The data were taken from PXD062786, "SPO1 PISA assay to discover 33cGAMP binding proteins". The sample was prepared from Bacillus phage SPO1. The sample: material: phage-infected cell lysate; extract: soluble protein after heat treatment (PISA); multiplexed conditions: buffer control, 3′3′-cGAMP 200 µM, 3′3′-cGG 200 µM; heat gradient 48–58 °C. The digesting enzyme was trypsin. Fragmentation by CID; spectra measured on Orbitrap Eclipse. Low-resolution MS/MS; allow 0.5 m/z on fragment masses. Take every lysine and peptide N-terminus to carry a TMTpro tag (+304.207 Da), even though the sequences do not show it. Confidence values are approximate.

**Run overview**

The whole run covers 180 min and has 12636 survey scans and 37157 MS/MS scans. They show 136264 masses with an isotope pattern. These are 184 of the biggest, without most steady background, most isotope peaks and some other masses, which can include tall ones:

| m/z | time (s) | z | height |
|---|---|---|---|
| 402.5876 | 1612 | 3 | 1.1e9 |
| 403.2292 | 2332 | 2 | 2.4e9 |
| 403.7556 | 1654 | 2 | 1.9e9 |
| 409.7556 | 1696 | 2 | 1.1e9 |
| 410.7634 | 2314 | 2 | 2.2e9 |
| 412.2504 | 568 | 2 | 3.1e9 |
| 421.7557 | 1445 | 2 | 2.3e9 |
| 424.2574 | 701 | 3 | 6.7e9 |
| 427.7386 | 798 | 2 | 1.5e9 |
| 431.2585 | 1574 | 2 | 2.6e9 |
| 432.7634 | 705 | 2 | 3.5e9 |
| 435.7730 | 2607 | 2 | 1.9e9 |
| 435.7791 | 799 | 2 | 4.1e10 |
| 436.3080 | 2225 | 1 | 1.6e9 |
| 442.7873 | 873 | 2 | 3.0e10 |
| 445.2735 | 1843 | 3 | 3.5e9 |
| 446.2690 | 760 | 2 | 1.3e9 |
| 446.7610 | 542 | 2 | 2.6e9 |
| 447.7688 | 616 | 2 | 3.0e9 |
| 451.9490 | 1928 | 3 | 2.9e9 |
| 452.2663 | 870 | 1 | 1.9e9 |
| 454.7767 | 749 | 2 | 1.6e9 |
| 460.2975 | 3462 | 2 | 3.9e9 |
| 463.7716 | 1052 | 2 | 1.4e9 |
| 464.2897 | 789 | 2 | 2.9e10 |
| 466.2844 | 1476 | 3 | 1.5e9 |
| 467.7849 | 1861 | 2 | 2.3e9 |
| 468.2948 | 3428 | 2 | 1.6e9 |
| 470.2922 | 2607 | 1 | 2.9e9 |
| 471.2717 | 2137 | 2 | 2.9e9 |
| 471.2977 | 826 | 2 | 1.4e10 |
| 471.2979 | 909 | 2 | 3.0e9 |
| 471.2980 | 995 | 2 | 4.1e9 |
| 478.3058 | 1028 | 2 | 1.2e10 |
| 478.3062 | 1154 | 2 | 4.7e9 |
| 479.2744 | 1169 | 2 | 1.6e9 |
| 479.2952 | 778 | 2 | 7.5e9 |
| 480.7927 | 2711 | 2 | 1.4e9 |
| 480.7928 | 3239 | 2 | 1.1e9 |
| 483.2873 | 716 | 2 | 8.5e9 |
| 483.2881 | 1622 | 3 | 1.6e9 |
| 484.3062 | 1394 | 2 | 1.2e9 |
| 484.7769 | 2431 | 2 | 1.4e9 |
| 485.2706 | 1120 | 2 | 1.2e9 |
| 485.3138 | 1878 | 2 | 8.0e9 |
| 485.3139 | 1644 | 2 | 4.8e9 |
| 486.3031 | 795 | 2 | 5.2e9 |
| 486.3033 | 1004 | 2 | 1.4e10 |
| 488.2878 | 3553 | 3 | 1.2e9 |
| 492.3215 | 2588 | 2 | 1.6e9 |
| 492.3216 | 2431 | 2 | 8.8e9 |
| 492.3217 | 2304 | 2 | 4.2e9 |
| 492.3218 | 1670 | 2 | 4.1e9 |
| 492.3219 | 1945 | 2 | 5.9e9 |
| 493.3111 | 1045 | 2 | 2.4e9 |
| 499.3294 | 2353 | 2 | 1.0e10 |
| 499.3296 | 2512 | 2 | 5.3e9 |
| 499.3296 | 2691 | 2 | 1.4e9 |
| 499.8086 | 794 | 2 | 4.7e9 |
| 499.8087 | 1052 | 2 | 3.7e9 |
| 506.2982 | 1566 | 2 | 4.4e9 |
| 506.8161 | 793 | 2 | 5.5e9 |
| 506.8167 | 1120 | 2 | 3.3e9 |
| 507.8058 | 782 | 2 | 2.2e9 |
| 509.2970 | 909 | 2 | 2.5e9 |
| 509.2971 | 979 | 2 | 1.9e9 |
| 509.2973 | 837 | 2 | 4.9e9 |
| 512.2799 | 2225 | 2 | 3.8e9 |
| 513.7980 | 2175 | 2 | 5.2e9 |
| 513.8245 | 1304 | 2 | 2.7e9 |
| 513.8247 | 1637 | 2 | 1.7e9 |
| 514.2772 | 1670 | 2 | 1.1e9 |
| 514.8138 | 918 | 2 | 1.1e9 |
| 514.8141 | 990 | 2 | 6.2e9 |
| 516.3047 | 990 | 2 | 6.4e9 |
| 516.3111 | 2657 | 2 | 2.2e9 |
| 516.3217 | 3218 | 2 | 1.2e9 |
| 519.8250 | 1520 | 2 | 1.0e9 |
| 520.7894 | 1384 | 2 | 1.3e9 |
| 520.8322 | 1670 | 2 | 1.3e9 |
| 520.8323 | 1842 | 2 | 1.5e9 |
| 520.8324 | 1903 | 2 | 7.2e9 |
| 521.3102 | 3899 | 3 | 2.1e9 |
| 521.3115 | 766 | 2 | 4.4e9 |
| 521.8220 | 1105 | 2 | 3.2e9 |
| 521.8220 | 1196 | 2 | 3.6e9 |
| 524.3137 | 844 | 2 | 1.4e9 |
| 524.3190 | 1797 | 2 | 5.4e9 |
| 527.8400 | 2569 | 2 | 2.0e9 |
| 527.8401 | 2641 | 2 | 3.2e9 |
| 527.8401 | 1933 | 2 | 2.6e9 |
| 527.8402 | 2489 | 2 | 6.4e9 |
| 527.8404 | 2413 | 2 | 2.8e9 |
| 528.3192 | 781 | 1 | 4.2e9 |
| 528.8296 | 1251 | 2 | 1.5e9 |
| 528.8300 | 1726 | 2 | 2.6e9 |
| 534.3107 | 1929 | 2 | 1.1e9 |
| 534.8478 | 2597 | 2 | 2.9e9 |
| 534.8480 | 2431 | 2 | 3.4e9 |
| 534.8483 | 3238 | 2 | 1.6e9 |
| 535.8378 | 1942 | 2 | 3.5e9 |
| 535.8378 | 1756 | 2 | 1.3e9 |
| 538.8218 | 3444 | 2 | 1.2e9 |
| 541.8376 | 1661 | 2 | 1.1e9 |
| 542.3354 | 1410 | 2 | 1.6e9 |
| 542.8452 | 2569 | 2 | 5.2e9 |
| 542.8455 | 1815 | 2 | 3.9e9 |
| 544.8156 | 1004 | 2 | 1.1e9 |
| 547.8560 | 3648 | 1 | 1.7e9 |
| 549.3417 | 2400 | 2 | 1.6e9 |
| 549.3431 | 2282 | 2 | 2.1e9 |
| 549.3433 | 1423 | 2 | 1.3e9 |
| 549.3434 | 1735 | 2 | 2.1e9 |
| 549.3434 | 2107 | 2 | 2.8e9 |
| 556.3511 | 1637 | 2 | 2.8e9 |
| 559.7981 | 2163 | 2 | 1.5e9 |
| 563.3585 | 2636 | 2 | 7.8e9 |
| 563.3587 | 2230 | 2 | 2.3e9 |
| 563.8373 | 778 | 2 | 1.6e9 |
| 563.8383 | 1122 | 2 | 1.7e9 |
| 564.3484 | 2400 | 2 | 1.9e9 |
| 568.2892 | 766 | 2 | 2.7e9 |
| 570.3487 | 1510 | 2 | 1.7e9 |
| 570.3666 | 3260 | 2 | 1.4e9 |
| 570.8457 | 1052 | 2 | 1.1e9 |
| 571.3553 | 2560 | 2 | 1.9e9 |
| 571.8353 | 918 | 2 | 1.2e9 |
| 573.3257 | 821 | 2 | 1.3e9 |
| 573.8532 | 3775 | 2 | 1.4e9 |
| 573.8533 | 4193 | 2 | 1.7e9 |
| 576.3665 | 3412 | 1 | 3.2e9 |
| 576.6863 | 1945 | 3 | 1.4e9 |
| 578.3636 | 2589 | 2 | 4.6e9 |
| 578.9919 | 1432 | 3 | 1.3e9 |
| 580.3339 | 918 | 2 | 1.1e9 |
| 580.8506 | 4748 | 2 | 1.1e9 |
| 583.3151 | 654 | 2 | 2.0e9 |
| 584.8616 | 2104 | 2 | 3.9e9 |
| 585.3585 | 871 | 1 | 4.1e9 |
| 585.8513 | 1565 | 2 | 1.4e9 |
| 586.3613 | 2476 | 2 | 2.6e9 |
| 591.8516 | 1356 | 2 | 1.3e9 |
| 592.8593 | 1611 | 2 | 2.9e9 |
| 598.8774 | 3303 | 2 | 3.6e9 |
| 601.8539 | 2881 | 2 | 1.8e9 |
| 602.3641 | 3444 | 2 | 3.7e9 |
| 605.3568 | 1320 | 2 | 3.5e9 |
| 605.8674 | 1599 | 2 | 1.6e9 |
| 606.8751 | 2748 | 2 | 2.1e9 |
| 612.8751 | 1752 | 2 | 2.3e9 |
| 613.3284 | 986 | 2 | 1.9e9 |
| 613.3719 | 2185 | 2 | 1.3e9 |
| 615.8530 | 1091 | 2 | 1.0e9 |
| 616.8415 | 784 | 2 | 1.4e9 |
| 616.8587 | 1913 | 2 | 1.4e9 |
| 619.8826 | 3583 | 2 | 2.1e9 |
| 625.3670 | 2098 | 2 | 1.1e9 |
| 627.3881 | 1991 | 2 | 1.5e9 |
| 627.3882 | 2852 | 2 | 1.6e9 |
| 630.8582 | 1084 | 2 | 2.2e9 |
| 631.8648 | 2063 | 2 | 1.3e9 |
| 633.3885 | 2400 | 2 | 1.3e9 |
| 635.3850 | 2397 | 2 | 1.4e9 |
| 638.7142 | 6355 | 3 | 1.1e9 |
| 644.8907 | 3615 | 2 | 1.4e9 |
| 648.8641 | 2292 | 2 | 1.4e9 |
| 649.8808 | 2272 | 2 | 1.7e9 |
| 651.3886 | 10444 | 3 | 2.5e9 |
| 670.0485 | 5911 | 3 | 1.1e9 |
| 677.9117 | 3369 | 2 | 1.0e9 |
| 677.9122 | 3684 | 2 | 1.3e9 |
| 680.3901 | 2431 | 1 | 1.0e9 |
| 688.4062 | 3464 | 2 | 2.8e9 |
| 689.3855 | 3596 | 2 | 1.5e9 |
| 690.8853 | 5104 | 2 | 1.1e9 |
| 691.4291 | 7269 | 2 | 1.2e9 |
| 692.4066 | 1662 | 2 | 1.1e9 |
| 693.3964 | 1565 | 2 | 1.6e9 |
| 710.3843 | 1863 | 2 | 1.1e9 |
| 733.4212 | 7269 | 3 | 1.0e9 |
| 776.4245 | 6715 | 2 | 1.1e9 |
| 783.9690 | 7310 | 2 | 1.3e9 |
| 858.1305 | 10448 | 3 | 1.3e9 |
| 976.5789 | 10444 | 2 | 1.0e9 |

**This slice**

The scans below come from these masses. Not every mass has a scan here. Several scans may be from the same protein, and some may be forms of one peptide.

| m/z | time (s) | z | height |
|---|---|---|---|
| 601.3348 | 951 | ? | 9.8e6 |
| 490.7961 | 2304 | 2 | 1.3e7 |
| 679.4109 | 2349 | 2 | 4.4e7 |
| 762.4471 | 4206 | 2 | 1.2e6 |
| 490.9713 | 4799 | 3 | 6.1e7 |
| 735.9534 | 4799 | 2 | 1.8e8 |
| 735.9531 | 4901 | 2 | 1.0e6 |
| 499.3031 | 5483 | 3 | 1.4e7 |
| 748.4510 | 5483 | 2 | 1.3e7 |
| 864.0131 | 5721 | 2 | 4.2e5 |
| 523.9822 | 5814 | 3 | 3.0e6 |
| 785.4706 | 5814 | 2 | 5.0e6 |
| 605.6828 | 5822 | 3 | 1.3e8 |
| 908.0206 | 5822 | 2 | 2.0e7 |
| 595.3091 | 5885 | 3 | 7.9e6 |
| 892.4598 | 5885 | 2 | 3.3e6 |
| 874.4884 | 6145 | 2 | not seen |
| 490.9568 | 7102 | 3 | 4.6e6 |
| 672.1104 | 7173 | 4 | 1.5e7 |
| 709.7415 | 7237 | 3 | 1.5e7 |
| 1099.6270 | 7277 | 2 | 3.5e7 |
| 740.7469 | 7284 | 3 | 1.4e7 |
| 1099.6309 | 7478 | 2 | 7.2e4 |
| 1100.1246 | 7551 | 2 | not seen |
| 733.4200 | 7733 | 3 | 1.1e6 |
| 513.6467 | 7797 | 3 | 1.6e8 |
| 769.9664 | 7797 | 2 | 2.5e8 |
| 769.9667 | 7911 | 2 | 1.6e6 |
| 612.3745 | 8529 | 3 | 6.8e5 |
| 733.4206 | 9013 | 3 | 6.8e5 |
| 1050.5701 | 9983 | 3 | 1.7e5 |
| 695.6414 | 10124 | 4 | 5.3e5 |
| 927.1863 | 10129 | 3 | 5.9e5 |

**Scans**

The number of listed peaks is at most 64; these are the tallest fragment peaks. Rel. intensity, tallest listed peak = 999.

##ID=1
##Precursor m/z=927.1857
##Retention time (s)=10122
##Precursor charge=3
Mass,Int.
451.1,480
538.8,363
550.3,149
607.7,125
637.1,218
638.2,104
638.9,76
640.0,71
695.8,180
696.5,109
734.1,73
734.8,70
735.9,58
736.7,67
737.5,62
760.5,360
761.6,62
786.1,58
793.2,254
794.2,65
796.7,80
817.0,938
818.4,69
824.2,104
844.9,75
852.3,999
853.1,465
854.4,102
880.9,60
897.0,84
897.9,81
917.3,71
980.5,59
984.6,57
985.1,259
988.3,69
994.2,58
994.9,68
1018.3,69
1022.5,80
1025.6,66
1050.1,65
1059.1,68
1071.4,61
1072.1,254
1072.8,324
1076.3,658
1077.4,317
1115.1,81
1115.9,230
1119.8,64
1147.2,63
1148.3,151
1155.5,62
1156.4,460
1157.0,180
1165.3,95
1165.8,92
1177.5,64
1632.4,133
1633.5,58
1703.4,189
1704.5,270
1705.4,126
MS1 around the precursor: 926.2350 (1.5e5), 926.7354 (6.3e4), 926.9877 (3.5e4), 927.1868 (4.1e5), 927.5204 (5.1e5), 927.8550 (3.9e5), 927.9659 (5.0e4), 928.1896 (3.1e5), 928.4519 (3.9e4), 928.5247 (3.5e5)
Fragment assignments:
451.1 y1 +K
550.3 y2 +V
637.1 y3 +S
793.2 y5 +GV
1076.3 y8 +PSV
538.8 y8 2+
1147.2 y9 +A
760.5 b11 2+
1632.4 b12 +I
817.0 b12 2+
1703.4 b13 +A
1022.5 b17 2+
1072.1 b18 2+ +V
1115.9 b19 2+ +S
1165.3 b20 2+ +V
695.8 b10 2+ or y11 2+
852.3 b13 2+ or y14 2+
638.2 y3 isotope
794.2 y5 isotope
1077.4 y8 isotope
1633.5 b12 isotope
Candidates:
1. GFNPQTQEALEIAPSVGVSVK (90%)

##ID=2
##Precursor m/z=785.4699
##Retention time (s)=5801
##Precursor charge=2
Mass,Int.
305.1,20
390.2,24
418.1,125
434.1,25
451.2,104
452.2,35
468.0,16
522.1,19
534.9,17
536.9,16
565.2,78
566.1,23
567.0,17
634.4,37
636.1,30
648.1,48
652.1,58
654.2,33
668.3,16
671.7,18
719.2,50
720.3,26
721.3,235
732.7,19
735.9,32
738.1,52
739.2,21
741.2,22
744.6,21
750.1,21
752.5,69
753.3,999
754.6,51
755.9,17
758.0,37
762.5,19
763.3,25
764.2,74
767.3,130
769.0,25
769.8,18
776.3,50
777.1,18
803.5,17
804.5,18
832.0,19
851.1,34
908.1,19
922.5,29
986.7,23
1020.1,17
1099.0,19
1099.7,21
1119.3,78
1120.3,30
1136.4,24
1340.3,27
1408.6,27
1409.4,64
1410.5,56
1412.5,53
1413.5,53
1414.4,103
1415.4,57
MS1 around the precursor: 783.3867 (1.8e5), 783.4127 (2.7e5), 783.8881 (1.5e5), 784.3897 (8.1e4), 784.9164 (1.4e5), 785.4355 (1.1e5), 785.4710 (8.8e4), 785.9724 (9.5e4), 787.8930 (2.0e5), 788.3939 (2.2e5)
Fragment assignments:
451.2 y1 +K
738.1 y4 +TAD
851.1 y5 +I
1136.4 y8 +TIA
648.1 b3 +ETI
719.2 b4 +A
721.3 y4-NH3
776.3 precursor-H2O 2+
452.2 y1 isotope
720.3 b4 isotope
739.2 y4 isotope
Candidates:
1. ETIAITADK (99%)

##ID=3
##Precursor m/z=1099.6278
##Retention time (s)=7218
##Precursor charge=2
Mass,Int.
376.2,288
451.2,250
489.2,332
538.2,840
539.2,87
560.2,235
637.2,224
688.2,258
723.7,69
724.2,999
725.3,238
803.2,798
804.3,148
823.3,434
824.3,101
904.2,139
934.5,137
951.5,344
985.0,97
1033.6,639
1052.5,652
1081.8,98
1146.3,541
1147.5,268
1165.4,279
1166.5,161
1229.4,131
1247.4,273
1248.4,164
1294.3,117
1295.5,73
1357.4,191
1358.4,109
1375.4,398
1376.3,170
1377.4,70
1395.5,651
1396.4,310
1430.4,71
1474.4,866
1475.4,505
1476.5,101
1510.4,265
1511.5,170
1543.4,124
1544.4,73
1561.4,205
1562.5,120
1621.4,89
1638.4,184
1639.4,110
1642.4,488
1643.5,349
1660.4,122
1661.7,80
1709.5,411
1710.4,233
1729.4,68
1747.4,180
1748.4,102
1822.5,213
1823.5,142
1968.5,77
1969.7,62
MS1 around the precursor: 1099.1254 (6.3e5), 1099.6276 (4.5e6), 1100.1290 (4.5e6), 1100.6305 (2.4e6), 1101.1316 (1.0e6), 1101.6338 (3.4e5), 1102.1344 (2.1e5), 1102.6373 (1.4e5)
Fragment assignments:
451.2 y1 +K
538.2 y2 +S
637.2 y3 +V
724.2 y4 +S
823.3 y5 +V
951.5 y6 +Q
1052.5 y7 +T
1165.4 y8 +L
1294.3 y9 +E
1395.5 y10 +T
1510.4 y11 +D
1709.5 y13 +AQ
376.2 b1 +A
489.2 b2 +I
560.2 b3 +A
688.2 b4 +Q
803.2 b5 +D
904.2 b6 +T
1033.6 b7 +E
1146.3 b8 +L
1247.4 b9 +T
1375.4 b10 +Q
1474.4 b11 +V
1561.4 b12 +S
1660.4 b13 +V
934.5 y6-NH3
1229.4 b9-H2O
539.2 y2 isotope
725.3 y4 isotope
804.3 b5 isotope
824.3 y5 isotope
1147.5 b8 isotope
1166.5 y8 isotope
1248.4 b9 isotope
1295.5 y9 isotope
1376.3 b10 isotope
1396.4 y10 isotope
1475.4 b11 isotope
1511.5 y11 isotope
1562.5 b12 isotope
1710.4 y13 isotope
Candidates:
1. AIAQDTELTQVSVSK (99%)

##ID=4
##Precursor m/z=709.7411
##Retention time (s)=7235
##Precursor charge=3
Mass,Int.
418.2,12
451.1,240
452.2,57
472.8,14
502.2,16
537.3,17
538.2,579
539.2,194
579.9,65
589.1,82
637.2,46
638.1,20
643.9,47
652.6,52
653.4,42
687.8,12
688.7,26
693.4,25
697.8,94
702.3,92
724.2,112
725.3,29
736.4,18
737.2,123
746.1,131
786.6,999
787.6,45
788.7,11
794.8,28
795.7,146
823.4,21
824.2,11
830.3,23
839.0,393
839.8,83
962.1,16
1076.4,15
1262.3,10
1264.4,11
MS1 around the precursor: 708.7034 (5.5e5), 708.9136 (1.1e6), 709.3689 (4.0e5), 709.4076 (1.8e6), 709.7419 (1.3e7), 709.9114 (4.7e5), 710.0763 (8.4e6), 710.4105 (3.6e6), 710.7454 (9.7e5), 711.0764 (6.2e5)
Relative to scan 3, this peptide measures about 71.04 Da lighter. Shared peaks include that scan's y1, y2, y3, y4 and y5.
Fragment assignments:
451.1 y1 +K
538.2 y2 +S
637.2 y3 +V
724.2 y4 +S
823.4 y5 +V
652.6 b9 2+
702.3 b10 2+ +V
746.1 b11 2+ +S
795.7 b12 2+ +V
839.0 b13 2+ +S
579.9 b8-H2O 2+
643.9 b9-H2O 2+
693.4 b10-H2O 2+
786.6 b12-H2O 2+
589.1 b8 2+ or a3
737.2 b11-H2O 2+ or b11-NH3 2+
452.2 y1 isotope
539.2 y2 isotope
638.1 y3 isotope
725.3 y4 isotope
824.2 y5 isotope
Candidates:
1. IAQDTELTQVSVSK (99%)

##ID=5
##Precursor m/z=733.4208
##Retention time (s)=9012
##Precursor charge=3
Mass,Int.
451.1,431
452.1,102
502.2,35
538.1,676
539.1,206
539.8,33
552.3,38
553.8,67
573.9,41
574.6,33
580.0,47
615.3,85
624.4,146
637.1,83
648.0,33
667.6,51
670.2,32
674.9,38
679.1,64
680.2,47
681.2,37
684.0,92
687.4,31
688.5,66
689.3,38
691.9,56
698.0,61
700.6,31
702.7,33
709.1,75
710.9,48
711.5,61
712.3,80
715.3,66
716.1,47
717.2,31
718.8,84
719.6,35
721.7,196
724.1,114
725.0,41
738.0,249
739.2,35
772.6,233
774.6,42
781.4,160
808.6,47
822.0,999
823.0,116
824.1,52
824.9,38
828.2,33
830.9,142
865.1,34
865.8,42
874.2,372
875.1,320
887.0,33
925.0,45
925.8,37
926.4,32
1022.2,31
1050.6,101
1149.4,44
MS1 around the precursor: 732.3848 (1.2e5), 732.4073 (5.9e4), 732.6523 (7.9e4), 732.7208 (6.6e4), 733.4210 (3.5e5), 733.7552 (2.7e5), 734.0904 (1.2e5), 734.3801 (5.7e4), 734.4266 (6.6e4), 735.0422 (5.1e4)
Same neutral mass as scan 3, at another charge, but 30 min later. The peaks in common include scan 3's y1, y2, y3 and y4.
Fragment assignments:
451.1 y1 +K
538.1 y2 +S
637.1 y3 +V
724.1 y4 +S
624.4 b9 2+
738.0 b11 2+ +QV
781.4 b12 2+ +S
830.9 b13 2+ +V
874.2 b14 2+ +S
615.3 b9-H2O 2+
822.0 b13-H2O 2+
452.1 y1 isotope
539.1 y2 isotope
725.0 y4 isotope
Candidates:
1. AIAQDTELTQVSVSK (99%)

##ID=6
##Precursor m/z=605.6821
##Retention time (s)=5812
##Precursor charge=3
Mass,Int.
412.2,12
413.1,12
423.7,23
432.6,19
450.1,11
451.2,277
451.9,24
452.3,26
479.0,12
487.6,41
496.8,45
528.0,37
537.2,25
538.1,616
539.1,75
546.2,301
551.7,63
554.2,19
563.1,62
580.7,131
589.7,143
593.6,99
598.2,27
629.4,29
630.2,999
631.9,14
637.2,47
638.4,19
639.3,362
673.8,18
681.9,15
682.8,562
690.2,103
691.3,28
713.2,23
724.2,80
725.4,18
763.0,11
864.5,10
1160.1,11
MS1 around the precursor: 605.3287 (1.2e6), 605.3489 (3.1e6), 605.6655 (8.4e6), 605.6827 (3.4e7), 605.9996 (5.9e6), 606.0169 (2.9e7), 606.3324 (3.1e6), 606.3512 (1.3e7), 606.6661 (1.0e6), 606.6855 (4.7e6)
Compared with scan 4, this peptide measures about 312.18 Da lighter. The peaks in common include that scan's y1, y2, y3 and y4. Shifted by that mass, divided by the ion's charge: that scan's b9 2+ to 496.8 (b6 2+ here), b10 2+ to 546.2 (b7 2+ here), b11 2+ to 589.7 (b8 2+ here), b12 2+ to 639.3 (b9 2+ here), b13 2+ to 682.8 (b10 2+ here).
Fragment assignments:
451.2 y1 +K
538.1 y2 +S
637.2 y3 +V
724.2 y4 +S
496.8 b6 2+
546.2 b7 2+ +V
589.7 b8 2+ +S
639.3 b9 2+ +V
682.8 b10 2+ +S
690.2 y10-NH3 2+
423.7 b5-H2O 2+
487.6 b6-H2O 2+
537.2 b7-H2O 2+
580.7 b8-H2O 2+
630.2 b9-H2O 2+
539.1 y2 isotope
638.4 y3 isotope
725.4 y4 isotope
Candidates:
1. DTELTQVSVSK (99%)

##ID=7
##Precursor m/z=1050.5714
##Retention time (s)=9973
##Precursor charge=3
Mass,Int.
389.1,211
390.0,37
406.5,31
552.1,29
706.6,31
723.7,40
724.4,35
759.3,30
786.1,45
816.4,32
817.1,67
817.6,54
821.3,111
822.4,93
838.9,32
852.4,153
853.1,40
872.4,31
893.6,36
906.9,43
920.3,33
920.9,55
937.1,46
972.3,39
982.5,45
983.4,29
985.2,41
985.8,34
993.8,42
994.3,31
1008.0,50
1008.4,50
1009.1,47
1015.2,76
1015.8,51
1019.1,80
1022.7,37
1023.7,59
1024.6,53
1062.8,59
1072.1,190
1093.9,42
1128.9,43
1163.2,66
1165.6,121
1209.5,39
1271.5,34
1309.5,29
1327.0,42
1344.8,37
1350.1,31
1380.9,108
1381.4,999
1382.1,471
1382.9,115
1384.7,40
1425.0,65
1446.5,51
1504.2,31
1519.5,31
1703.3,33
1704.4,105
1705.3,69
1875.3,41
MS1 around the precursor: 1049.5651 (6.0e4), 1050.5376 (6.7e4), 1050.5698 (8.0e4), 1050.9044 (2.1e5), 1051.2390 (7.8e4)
Compared with scan 1, this peptide measures about 370.16 Da heavier. The peaks in common include that scan's b12 2+, b18 2+ and b20 2+. Shifted by that mass, divided by the ion's charge: that scan's y1 to 821.3 (y5 here), y2 to 920.3 (y6 here), y8 to 1446.5 (y12 here), y8 2+ to 723.7 (y12 2+ here).
Fragment assignments:
389.1 y4
821.3 y5 +K
920.3 y6 +V
1446.5 y12
723.7 y12 2+
759.3 y13 2+ +A
937.1 y16 2+ +LEI
1519.5 b11
817.1 b12 2+ +I
852.4 b13 2+ +A
993.8 b16 2+ +PSV
1072.1 b18 2+ +GV
1165.6 b20 2+ +SV
1381.4 b21 2+ +K
390.0 y4 isotope
Candidates:
1. GFNPQTQEALEIAPSVGVSVKPGES (90%)

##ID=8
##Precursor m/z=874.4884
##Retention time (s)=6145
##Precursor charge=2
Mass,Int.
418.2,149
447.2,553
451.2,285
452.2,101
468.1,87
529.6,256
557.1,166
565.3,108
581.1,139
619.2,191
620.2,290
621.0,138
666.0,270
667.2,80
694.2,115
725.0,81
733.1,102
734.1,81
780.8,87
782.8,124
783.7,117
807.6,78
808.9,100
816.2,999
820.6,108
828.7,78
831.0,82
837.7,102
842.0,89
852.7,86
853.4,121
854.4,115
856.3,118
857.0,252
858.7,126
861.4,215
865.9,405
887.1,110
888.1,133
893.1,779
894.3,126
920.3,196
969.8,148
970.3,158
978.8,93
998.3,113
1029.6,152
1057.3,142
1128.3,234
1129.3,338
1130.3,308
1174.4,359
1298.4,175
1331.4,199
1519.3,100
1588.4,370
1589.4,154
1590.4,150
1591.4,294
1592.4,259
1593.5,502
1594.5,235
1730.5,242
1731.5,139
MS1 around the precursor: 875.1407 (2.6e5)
Fragment assignments:
451.2 y1 +K
1128.3 y7
666.0 y9 2+ +SD
418.2 b1 +L
620.2 b3 +SD
733.1 b4 +L
861.4 b5 +Q
998.3 y6-NH3
452.2 y1 isotope
621.0 b3 isotope
Candidates:
1. LSDLQGSYEK (90%)

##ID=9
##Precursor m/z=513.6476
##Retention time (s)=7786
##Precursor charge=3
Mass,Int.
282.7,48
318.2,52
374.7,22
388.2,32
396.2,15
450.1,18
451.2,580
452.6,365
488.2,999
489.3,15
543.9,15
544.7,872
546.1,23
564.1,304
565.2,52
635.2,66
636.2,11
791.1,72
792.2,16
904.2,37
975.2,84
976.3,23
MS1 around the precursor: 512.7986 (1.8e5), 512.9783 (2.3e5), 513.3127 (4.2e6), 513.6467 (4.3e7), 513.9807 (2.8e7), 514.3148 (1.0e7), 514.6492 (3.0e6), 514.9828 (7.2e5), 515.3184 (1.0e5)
Fragment assignments:
451.2 y1 +K
564.1 y2 +L
282.7 y2 2+
635.2 y3 +A
318.2 y3 2+
374.7 y4 2+ +L
791.1 b4
904.2 b5 +L
452.6 b5 2+
975.2 b6 +A
488.2 b6 2+
544.7 b7 2+ +L
546.1 y2-H2O
565.2 y2 isotope
636.2 y3 isotope
792.2 b4 isotope
976.3 b6 isotope
Candidates:
1. IDEELALK (99%)

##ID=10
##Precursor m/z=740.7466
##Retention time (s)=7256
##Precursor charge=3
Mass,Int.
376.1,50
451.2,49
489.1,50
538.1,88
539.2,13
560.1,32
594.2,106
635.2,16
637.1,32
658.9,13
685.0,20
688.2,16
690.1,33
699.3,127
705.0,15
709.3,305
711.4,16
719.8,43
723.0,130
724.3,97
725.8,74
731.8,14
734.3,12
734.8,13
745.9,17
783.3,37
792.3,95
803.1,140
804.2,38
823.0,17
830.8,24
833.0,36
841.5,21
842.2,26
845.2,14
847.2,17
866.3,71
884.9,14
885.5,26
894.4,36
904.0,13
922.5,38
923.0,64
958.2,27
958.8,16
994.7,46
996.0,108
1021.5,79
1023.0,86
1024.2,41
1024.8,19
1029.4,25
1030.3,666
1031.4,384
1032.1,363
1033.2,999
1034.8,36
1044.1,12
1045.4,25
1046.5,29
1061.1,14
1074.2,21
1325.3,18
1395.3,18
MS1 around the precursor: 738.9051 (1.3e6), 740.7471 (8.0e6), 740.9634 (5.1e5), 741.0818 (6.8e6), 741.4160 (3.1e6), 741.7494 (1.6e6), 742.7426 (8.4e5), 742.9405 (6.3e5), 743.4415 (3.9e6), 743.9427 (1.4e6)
Fragment assignments: none made
Candidates: unidentified

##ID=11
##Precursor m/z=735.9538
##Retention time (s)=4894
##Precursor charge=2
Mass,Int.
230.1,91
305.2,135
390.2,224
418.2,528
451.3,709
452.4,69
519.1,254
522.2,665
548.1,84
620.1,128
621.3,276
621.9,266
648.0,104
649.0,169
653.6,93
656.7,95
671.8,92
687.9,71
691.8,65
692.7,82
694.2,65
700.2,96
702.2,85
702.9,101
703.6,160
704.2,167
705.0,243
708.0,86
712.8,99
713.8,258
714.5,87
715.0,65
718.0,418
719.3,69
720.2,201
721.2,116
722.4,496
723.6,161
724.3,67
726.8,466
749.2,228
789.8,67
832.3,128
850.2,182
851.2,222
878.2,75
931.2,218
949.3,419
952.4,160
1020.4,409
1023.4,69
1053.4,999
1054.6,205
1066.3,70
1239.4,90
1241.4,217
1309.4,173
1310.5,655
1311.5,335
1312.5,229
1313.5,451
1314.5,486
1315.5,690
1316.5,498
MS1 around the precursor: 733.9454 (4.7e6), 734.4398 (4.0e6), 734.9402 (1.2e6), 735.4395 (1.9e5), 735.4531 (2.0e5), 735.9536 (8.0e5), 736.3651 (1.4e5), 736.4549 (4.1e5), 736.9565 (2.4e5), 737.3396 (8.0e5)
Fragment assignments:
451.3 y1 +K
522.2 y2 +A
621.3 y3 +V
722.4 y4 +T
851.2 y5 +E
952.4 y6 +T
1053.4 y7 +T
418.2 b1 +I
519.1 b2 +T
620.1 b3 +T
749.2 b4 +E
850.2 b5 +T
949.3 b6 +V
1020.4 b7 +A
704.2 y4-H2O
832.3 b5-H2O
390.2 a1
726.8 precursor-H2O 2+
452.4 y1 isotope
1054.6 y7 isotope
Candidates:
1. ITTETVAK (99%)

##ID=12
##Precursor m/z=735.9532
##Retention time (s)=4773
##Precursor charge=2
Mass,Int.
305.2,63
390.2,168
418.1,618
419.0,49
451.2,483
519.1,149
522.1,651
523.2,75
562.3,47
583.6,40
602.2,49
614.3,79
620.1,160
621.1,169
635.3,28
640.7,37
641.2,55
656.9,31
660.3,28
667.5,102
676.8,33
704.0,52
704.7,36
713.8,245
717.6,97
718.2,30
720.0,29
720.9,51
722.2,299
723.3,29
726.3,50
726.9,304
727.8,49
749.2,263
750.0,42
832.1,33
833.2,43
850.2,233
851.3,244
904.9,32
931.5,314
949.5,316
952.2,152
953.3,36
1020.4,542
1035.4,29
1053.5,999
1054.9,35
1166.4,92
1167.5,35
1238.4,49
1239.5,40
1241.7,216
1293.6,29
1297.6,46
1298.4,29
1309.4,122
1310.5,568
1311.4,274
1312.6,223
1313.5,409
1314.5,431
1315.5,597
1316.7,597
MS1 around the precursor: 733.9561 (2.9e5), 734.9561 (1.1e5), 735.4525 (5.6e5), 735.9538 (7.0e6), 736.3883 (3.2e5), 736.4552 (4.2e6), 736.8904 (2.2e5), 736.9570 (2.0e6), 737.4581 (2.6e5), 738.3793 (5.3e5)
Same precursor as scan 11, but 2 min earlier. Shared peaks include scan 11's b7, y1, y2, y3, y4, y5, y6 and y7.
Fragment assignments:
451.2 y1 +K
522.1 y2 +A
621.1 y3 +V
722.2 y4 +T
851.3 y5 +E
952.2 y6 +T
1053.5 y7 +T
418.1 b1 +I
519.1 b2 +T
620.1 b3 +T
749.2 b4 +E
850.2 b5 +T
949.5 b6 +V
1020.4 b7 +A
1035.4 y7-H2O
602.2 b3-H2O
390.2 a1
726.9 precursor-H2O 2+
419.0 b1 isotope
523.2 y2 isotope
723.3 y4 isotope
953.3 y6 isotope
Candidates:
1. ITTETVAK (99%)

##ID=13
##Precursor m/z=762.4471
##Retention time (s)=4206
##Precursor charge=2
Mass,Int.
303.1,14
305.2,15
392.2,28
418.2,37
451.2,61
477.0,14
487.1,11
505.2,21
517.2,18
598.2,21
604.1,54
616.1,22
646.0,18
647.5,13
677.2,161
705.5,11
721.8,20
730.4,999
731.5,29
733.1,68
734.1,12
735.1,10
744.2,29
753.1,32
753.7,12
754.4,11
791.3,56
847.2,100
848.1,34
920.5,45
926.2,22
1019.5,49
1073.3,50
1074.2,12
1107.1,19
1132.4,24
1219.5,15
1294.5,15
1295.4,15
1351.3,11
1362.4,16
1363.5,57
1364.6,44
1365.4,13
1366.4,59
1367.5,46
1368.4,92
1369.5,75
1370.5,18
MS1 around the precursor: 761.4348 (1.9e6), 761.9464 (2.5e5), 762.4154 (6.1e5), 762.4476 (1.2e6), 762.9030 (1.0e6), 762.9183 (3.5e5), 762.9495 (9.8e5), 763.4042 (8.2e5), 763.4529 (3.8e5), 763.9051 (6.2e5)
Fragment assignments:
451.2 y1 +K
677.2 y3 +PE
791.3 y4 +N
920.5 y5 +E
1019.5 y6 +V
1132.4 y7 +I
392.2 b1 +S
505.2 b2 +I
604.1 b3 +V
733.1 b4 +E
847.2 b5 +N
1073.3 b7 +PE
926.2 b6-H2O
734.1 b4 isotope
848.1 b5 isotope
1074.2 b7 isotope
Candidates:
1. SIVENPEK (99%)

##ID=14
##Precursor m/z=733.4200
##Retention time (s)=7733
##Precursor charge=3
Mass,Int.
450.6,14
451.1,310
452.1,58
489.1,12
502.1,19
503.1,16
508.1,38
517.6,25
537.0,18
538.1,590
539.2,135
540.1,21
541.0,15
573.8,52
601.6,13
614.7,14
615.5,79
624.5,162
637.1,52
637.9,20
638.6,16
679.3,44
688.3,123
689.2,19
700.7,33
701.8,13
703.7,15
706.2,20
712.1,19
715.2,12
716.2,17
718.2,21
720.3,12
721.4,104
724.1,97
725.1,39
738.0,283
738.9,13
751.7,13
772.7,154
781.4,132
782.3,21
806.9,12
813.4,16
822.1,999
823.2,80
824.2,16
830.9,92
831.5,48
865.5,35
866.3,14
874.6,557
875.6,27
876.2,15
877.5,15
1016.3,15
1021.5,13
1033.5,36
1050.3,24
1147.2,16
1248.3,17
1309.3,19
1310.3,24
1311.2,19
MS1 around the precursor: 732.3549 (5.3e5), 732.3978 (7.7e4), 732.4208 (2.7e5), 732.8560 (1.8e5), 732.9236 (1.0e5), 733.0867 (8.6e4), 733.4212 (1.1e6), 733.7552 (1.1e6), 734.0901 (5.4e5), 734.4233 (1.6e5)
Same precursor as scan 5, but 21 min earlier. Shared peaks include that scan's b11 2+, b12 2+, b13 2+, b14 2+, y1, y2, y3 and y4.
Fragment assignments:
451.1 y1 +K
538.1 y2 +S
637.1 y3 +V
724.1 y4 +S
1033.5 b7
573.8 b8 2+ +L
624.5 b9 2+ +T
738.0 b11 2+ +QV
781.4 b12 2+ +S
830.9 b13 2+ +V
874.6 b14 2+ +S
508.1 b7-H2O 2+
679.3 b10-H2O 2+
822.1 b13-H2O 2+
688.3 b10 2+ or b4
772.7 b12-H2O 2+ or b12-NH3 2+
452.1 y1 isotope
539.2 y2 isotope
637.9 y3 isotope
725.1 y4 isotope
Candidates:
1. AIAQDTELTQVSVSK (99%)

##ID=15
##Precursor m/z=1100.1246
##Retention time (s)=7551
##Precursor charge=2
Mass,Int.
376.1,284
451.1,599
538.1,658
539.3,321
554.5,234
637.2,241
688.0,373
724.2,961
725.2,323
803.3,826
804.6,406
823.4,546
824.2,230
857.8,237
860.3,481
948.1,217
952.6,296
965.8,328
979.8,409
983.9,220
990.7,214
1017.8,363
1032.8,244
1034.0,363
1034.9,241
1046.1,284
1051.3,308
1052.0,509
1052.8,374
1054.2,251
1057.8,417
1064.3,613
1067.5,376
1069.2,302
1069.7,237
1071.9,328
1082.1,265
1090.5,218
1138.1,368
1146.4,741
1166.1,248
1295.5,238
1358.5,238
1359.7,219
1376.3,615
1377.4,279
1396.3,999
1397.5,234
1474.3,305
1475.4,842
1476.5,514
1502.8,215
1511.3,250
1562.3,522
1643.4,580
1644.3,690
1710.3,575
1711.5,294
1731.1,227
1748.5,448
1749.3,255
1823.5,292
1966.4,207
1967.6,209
Against scan 3, this peptide measures about 0.99 Da heavier. Recurring here: that scan's b4, b5, b8, y1, y2, y3, y4 and y5.
Fragment assignments:
451.1 y1 +K
538.1 y2 +S
637.2 y3 +V
724.2 y4 +S
823.4 y5 +V
1295.5 y9
1396.3 y10 +T
1823.5 y14
376.1 b1 +A
688.0 b4 +IAQ
803.3 b5 +D
1146.4 b8 +TEL
1376.3 b10 +TQ(deam)
1475.4 b11 +V
1562.3 b12 +S
1748.5 b14 +VS
1358.5 b10-H2O
725.2 y4 isotope
824.2 y5 isotope
1359.7 b10-H2O isotope
1377.4 b10 isotope
1397.5 y10 isotope
1476.5 b11 isotope
Candidates:
1. AIAQDTELTQ(deam)VSVSK (90%)
2. AIAQDTELTQVSVSK isolated at M+1 (10%)
Deamidation and a 13C precursor both add about 1 Da.

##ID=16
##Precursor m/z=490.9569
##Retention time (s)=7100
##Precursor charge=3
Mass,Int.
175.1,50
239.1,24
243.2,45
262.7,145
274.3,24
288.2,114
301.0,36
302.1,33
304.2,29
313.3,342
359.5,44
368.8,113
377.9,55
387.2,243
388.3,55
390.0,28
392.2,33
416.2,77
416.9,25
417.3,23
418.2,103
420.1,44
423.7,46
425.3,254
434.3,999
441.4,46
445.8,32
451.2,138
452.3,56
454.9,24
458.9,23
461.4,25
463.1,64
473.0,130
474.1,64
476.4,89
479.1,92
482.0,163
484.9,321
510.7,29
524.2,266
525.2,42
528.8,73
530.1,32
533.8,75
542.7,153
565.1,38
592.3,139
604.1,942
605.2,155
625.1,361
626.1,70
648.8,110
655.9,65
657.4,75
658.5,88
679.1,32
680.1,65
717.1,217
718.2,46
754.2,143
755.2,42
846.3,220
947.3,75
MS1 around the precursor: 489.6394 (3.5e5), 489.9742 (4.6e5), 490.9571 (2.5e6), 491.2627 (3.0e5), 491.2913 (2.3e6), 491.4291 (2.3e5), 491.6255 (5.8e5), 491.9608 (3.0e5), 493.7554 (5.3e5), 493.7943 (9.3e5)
Fragment assignments:
175.1 y1 +R
288.2 y2 +L
387.2 y3 +V
524.2 y4 +H
262.7 y4 2+
625.1 y5 +T
313.3 y5 2+
754.2 y6 +E
434.3 y7 2+ +L
418.2 b1 +L
604.1 b3 +AD
717.1 b4 +L
846.3 b5 +E
423.7 b5 2+
947.3 b6 +T
542.7 b7 2+ +H
592.3 b8 2+ +V
648.8 b9 2+ +L
368.8 y6-H2O 2+
425.3 y7-H2O 2+
484.9 precursor-H2O 3+
388.3 y3 isotope
525.2 y4 isotope
605.2 b3 isotope
626.1 y5 isotope
718.2 b4 isotope
755.2 y6 isotope
Candidates:
1. LADLETHVLR (99%)

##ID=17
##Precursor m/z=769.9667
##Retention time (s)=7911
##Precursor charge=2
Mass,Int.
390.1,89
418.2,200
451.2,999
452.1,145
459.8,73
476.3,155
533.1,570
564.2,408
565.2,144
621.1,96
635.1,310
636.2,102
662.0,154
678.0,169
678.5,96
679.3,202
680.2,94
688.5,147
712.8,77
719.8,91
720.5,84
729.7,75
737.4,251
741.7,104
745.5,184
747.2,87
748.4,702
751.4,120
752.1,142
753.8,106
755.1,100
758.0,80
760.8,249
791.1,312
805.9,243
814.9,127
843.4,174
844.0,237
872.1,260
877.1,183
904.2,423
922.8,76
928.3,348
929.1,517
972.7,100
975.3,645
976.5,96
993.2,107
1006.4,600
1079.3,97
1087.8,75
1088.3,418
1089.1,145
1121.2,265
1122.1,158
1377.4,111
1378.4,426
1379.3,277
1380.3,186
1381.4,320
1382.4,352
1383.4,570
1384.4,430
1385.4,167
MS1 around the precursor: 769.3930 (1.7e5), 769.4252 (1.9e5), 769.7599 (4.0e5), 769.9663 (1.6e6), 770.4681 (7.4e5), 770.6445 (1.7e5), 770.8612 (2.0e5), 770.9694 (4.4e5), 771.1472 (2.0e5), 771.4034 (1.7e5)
The same neutral mass as scan 9, at another charge, but 2 min later. Shared peaks include scan 9's b4, b5, b6, y1, y2 and y3.
Fragment assignments:
451.2 y1 +K
564.2 y2 +L
635.1 y3 +A
748.4 y4 +L
877.1 y5 +E
1006.4 y6 +E
1121.2 y7 +D
418.2 b1 +I
533.1 b2 +D
662.0 b3 +E
791.1 b4 +E
904.2 b5 +L
975.3 b6 +A
1088.3 b7 +L
390.1 a1
760.8 precursor-H2O 2+
452.1 y1 isotope
565.2 y2 isotope
636.2 y3 isotope
1122.1 y7 isotope
Candidates:
1. IDEELALK (99%)

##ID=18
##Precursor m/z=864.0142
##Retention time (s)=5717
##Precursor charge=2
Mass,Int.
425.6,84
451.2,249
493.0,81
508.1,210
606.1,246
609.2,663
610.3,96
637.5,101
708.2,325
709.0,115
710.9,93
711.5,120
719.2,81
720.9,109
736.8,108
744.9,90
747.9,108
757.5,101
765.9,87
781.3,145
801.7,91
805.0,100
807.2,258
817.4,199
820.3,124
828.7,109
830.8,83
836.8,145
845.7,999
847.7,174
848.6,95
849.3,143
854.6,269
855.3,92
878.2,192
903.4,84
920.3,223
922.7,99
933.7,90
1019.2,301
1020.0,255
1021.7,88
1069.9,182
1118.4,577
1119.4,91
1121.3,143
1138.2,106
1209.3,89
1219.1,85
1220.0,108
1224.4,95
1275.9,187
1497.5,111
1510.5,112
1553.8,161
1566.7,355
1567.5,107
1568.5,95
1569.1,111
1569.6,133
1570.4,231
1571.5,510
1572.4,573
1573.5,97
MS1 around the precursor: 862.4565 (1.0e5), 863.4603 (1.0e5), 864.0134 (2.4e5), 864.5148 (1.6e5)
Fragment assignments:
508.1 y2 +GK
609.2 y3 +T
708.2 y4 +V
807.2 y5 +V
878.2 y6 +A
1121.3 y8 +NE
493.0 b2 +TS
606.1 b3 +L
849.3 b5 +NE
920.3 b6 +A
1019.2 b7 +V
1118.4 b8 +V
610.3 y3 isotope
709.0 y4 isotope
1119.4 b8 isotope
Candidates:
1. TSLNEAVVTGK (99%)

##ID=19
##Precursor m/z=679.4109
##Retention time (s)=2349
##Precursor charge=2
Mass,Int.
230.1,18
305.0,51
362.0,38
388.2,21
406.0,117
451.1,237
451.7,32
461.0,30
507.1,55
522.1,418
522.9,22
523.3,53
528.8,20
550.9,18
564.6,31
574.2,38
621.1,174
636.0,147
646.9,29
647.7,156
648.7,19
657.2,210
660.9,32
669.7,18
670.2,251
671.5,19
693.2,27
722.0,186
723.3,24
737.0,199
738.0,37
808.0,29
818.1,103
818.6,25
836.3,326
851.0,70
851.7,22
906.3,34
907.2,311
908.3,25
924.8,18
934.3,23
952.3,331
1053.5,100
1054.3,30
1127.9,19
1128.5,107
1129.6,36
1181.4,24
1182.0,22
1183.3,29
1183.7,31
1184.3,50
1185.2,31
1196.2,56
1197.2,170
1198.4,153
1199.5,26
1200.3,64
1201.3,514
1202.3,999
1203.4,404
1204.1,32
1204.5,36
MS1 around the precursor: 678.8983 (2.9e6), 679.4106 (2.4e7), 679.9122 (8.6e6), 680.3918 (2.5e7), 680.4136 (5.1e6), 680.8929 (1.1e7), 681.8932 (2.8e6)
Relative to scan 12, this peptide measures about 113.08 Da lighter. Recurring here: that scan's y1, y2, y3, y4 and y6. Shifted by that mass: that scan's b2 to 406.0 (b1 here), b3 to 507.1 (b2 here), b4 to 636.0 (b3 here), b5 to 737.0 (b4 here), b6 to 836.3 (b5 here).
Fragment assignments:
451.1 y1 +K
522.1 y2 +A
621.1 y3 +V
722.0 y4 +T
952.3 y6 +TE
406.0 b1 +T
507.1 b2 +T
636.0 b3 +E
737.0 b4 +T
836.3 b5 +V
907.2 b6 +A
934.3 y6-H2O
818.1 b5-H2O
670.2 precursor-H2O 2+
738.0 b4 isotope
908.3 b6 isotope
Candidates:
1. TTETVAK (98%)

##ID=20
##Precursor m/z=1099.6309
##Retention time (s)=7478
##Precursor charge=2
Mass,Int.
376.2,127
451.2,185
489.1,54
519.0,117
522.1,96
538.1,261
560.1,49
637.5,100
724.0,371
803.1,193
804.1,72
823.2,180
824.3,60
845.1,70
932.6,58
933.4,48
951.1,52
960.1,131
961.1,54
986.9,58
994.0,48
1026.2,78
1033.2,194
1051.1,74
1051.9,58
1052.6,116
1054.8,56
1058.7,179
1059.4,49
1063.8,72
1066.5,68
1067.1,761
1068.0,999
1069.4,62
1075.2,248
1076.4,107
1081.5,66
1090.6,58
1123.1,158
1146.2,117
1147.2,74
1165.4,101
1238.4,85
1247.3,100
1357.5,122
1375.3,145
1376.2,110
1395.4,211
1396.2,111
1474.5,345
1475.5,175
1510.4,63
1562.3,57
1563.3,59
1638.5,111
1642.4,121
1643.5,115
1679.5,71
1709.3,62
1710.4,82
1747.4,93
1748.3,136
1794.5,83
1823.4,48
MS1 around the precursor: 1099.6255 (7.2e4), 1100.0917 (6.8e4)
Same precursor as scan 3, but 4 min later. Recurring here: that scan's y2, y4, y5, y6, y7, y8, y10 and y11.
Fragment assignments:
451.2 y1 +K
538.1 y2 +S
724.0 y4 +SV
823.2 y5 +V
951.1 y6 +Q
1052.6 y7 +T
1165.4 y8 +L
1395.4 y10 +TE
1510.4 y11 +D
1638.5 y12 +Q
376.2 b1 +A
489.1 b2 +I
560.1 b3 +A
803.1 b5 +QD
1033.2 b7 +TE
1146.2 b8 +L
1247.3 b9 +T
1375.3 b10 +Q
1474.5 b11 +V
1357.5 b10-H2O
1642.4 b13-H2O
804.1 b5 isotope
824.3 y5 isotope
1147.2 b8 isotope
1376.2 b10 isotope
1396.2 y10 isotope
1475.5 b11 isotope
1643.5 b13-H2O isotope
Candidates:
1. AIAQDTELTQVSVSK (99%)

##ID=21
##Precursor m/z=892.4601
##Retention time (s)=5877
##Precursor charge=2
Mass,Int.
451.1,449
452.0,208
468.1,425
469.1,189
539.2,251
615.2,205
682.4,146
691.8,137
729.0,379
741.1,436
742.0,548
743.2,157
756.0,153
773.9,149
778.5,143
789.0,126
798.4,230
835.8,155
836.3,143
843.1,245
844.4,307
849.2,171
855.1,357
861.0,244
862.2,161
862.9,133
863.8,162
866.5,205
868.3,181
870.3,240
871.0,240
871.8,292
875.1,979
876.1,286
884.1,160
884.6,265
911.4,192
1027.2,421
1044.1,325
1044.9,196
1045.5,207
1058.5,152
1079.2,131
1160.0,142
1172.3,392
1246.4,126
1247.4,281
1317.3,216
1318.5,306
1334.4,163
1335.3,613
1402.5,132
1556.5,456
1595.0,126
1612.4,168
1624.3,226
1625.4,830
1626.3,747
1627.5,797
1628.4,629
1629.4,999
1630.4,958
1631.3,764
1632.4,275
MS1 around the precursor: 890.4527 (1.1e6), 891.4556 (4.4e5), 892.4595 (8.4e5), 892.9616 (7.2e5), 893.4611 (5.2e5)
Fragment assignments:
451.1 y1 +K
468.1 b1 +Y
539.2 b2 +A
741.1 b4 +SD
870.3 b5 +E
Candidates:
1. YASDEWNYK (90%)

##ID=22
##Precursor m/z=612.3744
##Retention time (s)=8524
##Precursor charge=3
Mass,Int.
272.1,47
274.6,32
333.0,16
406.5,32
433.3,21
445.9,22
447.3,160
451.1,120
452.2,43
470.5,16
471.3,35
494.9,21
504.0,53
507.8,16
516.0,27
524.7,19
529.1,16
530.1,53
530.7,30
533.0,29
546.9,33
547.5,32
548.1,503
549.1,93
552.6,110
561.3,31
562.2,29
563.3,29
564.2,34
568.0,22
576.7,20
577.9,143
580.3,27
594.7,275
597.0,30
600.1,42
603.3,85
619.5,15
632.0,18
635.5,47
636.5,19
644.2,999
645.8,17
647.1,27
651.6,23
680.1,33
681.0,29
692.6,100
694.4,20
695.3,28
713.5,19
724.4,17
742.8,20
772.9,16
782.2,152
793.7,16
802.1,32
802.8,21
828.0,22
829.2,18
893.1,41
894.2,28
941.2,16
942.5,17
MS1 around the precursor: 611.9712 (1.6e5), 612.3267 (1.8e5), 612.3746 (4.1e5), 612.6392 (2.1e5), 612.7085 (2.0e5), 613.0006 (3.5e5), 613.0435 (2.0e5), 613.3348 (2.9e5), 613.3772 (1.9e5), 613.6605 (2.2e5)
Fragment assignments:
451.1 y1 +K
548.1 y2 +P
406.5 b1 +T
494.9 b6 2+
594.7 b8 2+ +AE
644.2 b9 2+ +V
433.3 y1-H2O
452.2 y1 isotope
549.1 y2 isotope
Candidates:
1. TLILDQAEVPK (90%)

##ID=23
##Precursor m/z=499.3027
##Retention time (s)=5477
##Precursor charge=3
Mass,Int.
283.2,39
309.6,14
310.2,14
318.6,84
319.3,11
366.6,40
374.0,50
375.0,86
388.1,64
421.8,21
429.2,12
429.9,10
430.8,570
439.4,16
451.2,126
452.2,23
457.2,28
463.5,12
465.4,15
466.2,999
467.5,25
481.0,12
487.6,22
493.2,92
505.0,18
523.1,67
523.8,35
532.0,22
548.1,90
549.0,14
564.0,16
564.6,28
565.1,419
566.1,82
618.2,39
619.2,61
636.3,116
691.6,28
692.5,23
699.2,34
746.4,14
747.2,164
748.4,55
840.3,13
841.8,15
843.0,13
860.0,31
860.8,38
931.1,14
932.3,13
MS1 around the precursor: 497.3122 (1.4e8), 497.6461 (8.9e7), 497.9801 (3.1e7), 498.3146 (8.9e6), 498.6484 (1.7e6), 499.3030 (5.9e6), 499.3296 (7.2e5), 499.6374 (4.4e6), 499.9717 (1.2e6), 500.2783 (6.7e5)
Fragment assignments:
451.2 y1 +K
565.1 y2 +N
283.2 y2 2+
636.3 y3 +A
318.6 y3 2+
375.0 y4 2+ +I
532.0 y7 2+ +AIE
747.2 b4
430.8 b5 2+ +I
466.2 b6 2+ +A
548.1 y2-NH3
619.2 y3-NH3
421.8 b5-H2O 2+
457.2 b6-H2O 2+
493.2 precursor-H2O 3+
452.2 y1 isotope
549.0 y2-NH3 isotope
566.1 y2 isotope
748.4 b4 isotope
Candidates:
1. EAIEIANK (99%)

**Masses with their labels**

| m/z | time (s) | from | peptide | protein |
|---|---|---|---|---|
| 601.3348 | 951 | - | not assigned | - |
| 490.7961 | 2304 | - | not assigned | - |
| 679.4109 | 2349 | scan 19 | TTETVAK | TF1 |
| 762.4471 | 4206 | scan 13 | SIVENPEK | - |
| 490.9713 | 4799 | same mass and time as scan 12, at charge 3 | ITTETVAK | TF1 |
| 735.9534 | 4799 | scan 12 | ITTETVAK | TF1 |
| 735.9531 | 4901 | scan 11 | ITTETVAK | TF1 |
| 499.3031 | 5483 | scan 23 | EAIEIANK | - |
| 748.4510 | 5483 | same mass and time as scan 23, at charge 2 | EAIEIANK | - |
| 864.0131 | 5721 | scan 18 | TSLNEAVVTGK | - |
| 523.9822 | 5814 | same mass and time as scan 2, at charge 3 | ETIAITADK | - |
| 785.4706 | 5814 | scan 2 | ETIAITADK | - |
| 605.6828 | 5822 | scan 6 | DTELTQVSVSK | TF1 |
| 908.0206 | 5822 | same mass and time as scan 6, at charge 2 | DTELTQVSVSK | TF1 |
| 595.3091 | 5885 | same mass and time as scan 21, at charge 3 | YASDEWNYK | - |
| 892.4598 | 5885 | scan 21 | YASDEWNYK | - |
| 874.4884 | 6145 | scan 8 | LSDLQGSYEK | - |
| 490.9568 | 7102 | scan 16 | LADLETHVLR | - |
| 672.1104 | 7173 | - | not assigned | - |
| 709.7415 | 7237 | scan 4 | IAQDTELTQVSVSK | TF1 |
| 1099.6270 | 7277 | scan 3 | AIAQDTELTQVSVSK | TF1 |
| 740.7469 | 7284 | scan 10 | not assigned | - |
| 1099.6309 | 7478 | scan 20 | AIAQDTELTQVSVSK | TF1 |
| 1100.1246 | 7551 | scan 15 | AIAQDTELTQ(deam)VSVSK | TF1 |
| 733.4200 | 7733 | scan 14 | AIAQDTELTQVSVSK | TF1 |
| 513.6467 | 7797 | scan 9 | IDEELALK | - |
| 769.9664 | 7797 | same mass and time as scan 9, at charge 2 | IDEELALK | - |
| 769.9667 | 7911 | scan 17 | IDEELALK | - |
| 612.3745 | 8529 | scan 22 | TLILDQAEVPK | - |
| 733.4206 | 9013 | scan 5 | AIAQDTELTQVSVSK | TF1 |
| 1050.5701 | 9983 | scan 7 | GFNPQTQEALEIAPSVGVSVKPGES | TF1 |
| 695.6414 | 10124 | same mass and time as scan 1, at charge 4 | GFNPQTQEALEIAPSVGVSVK | TF1 |
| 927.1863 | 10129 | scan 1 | GFNPQTQEALEIAPSVGVSVK | TF1 |

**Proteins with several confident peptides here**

- Scans 1, 3, 4, 5, 6, 7, 11, 12, 14, 15, 19 and 20: 7 peptides of Transcription factor 1 (TF1, P04445). These scans cover residues 9-23, 31-38 and 60-84 of its 99 residues.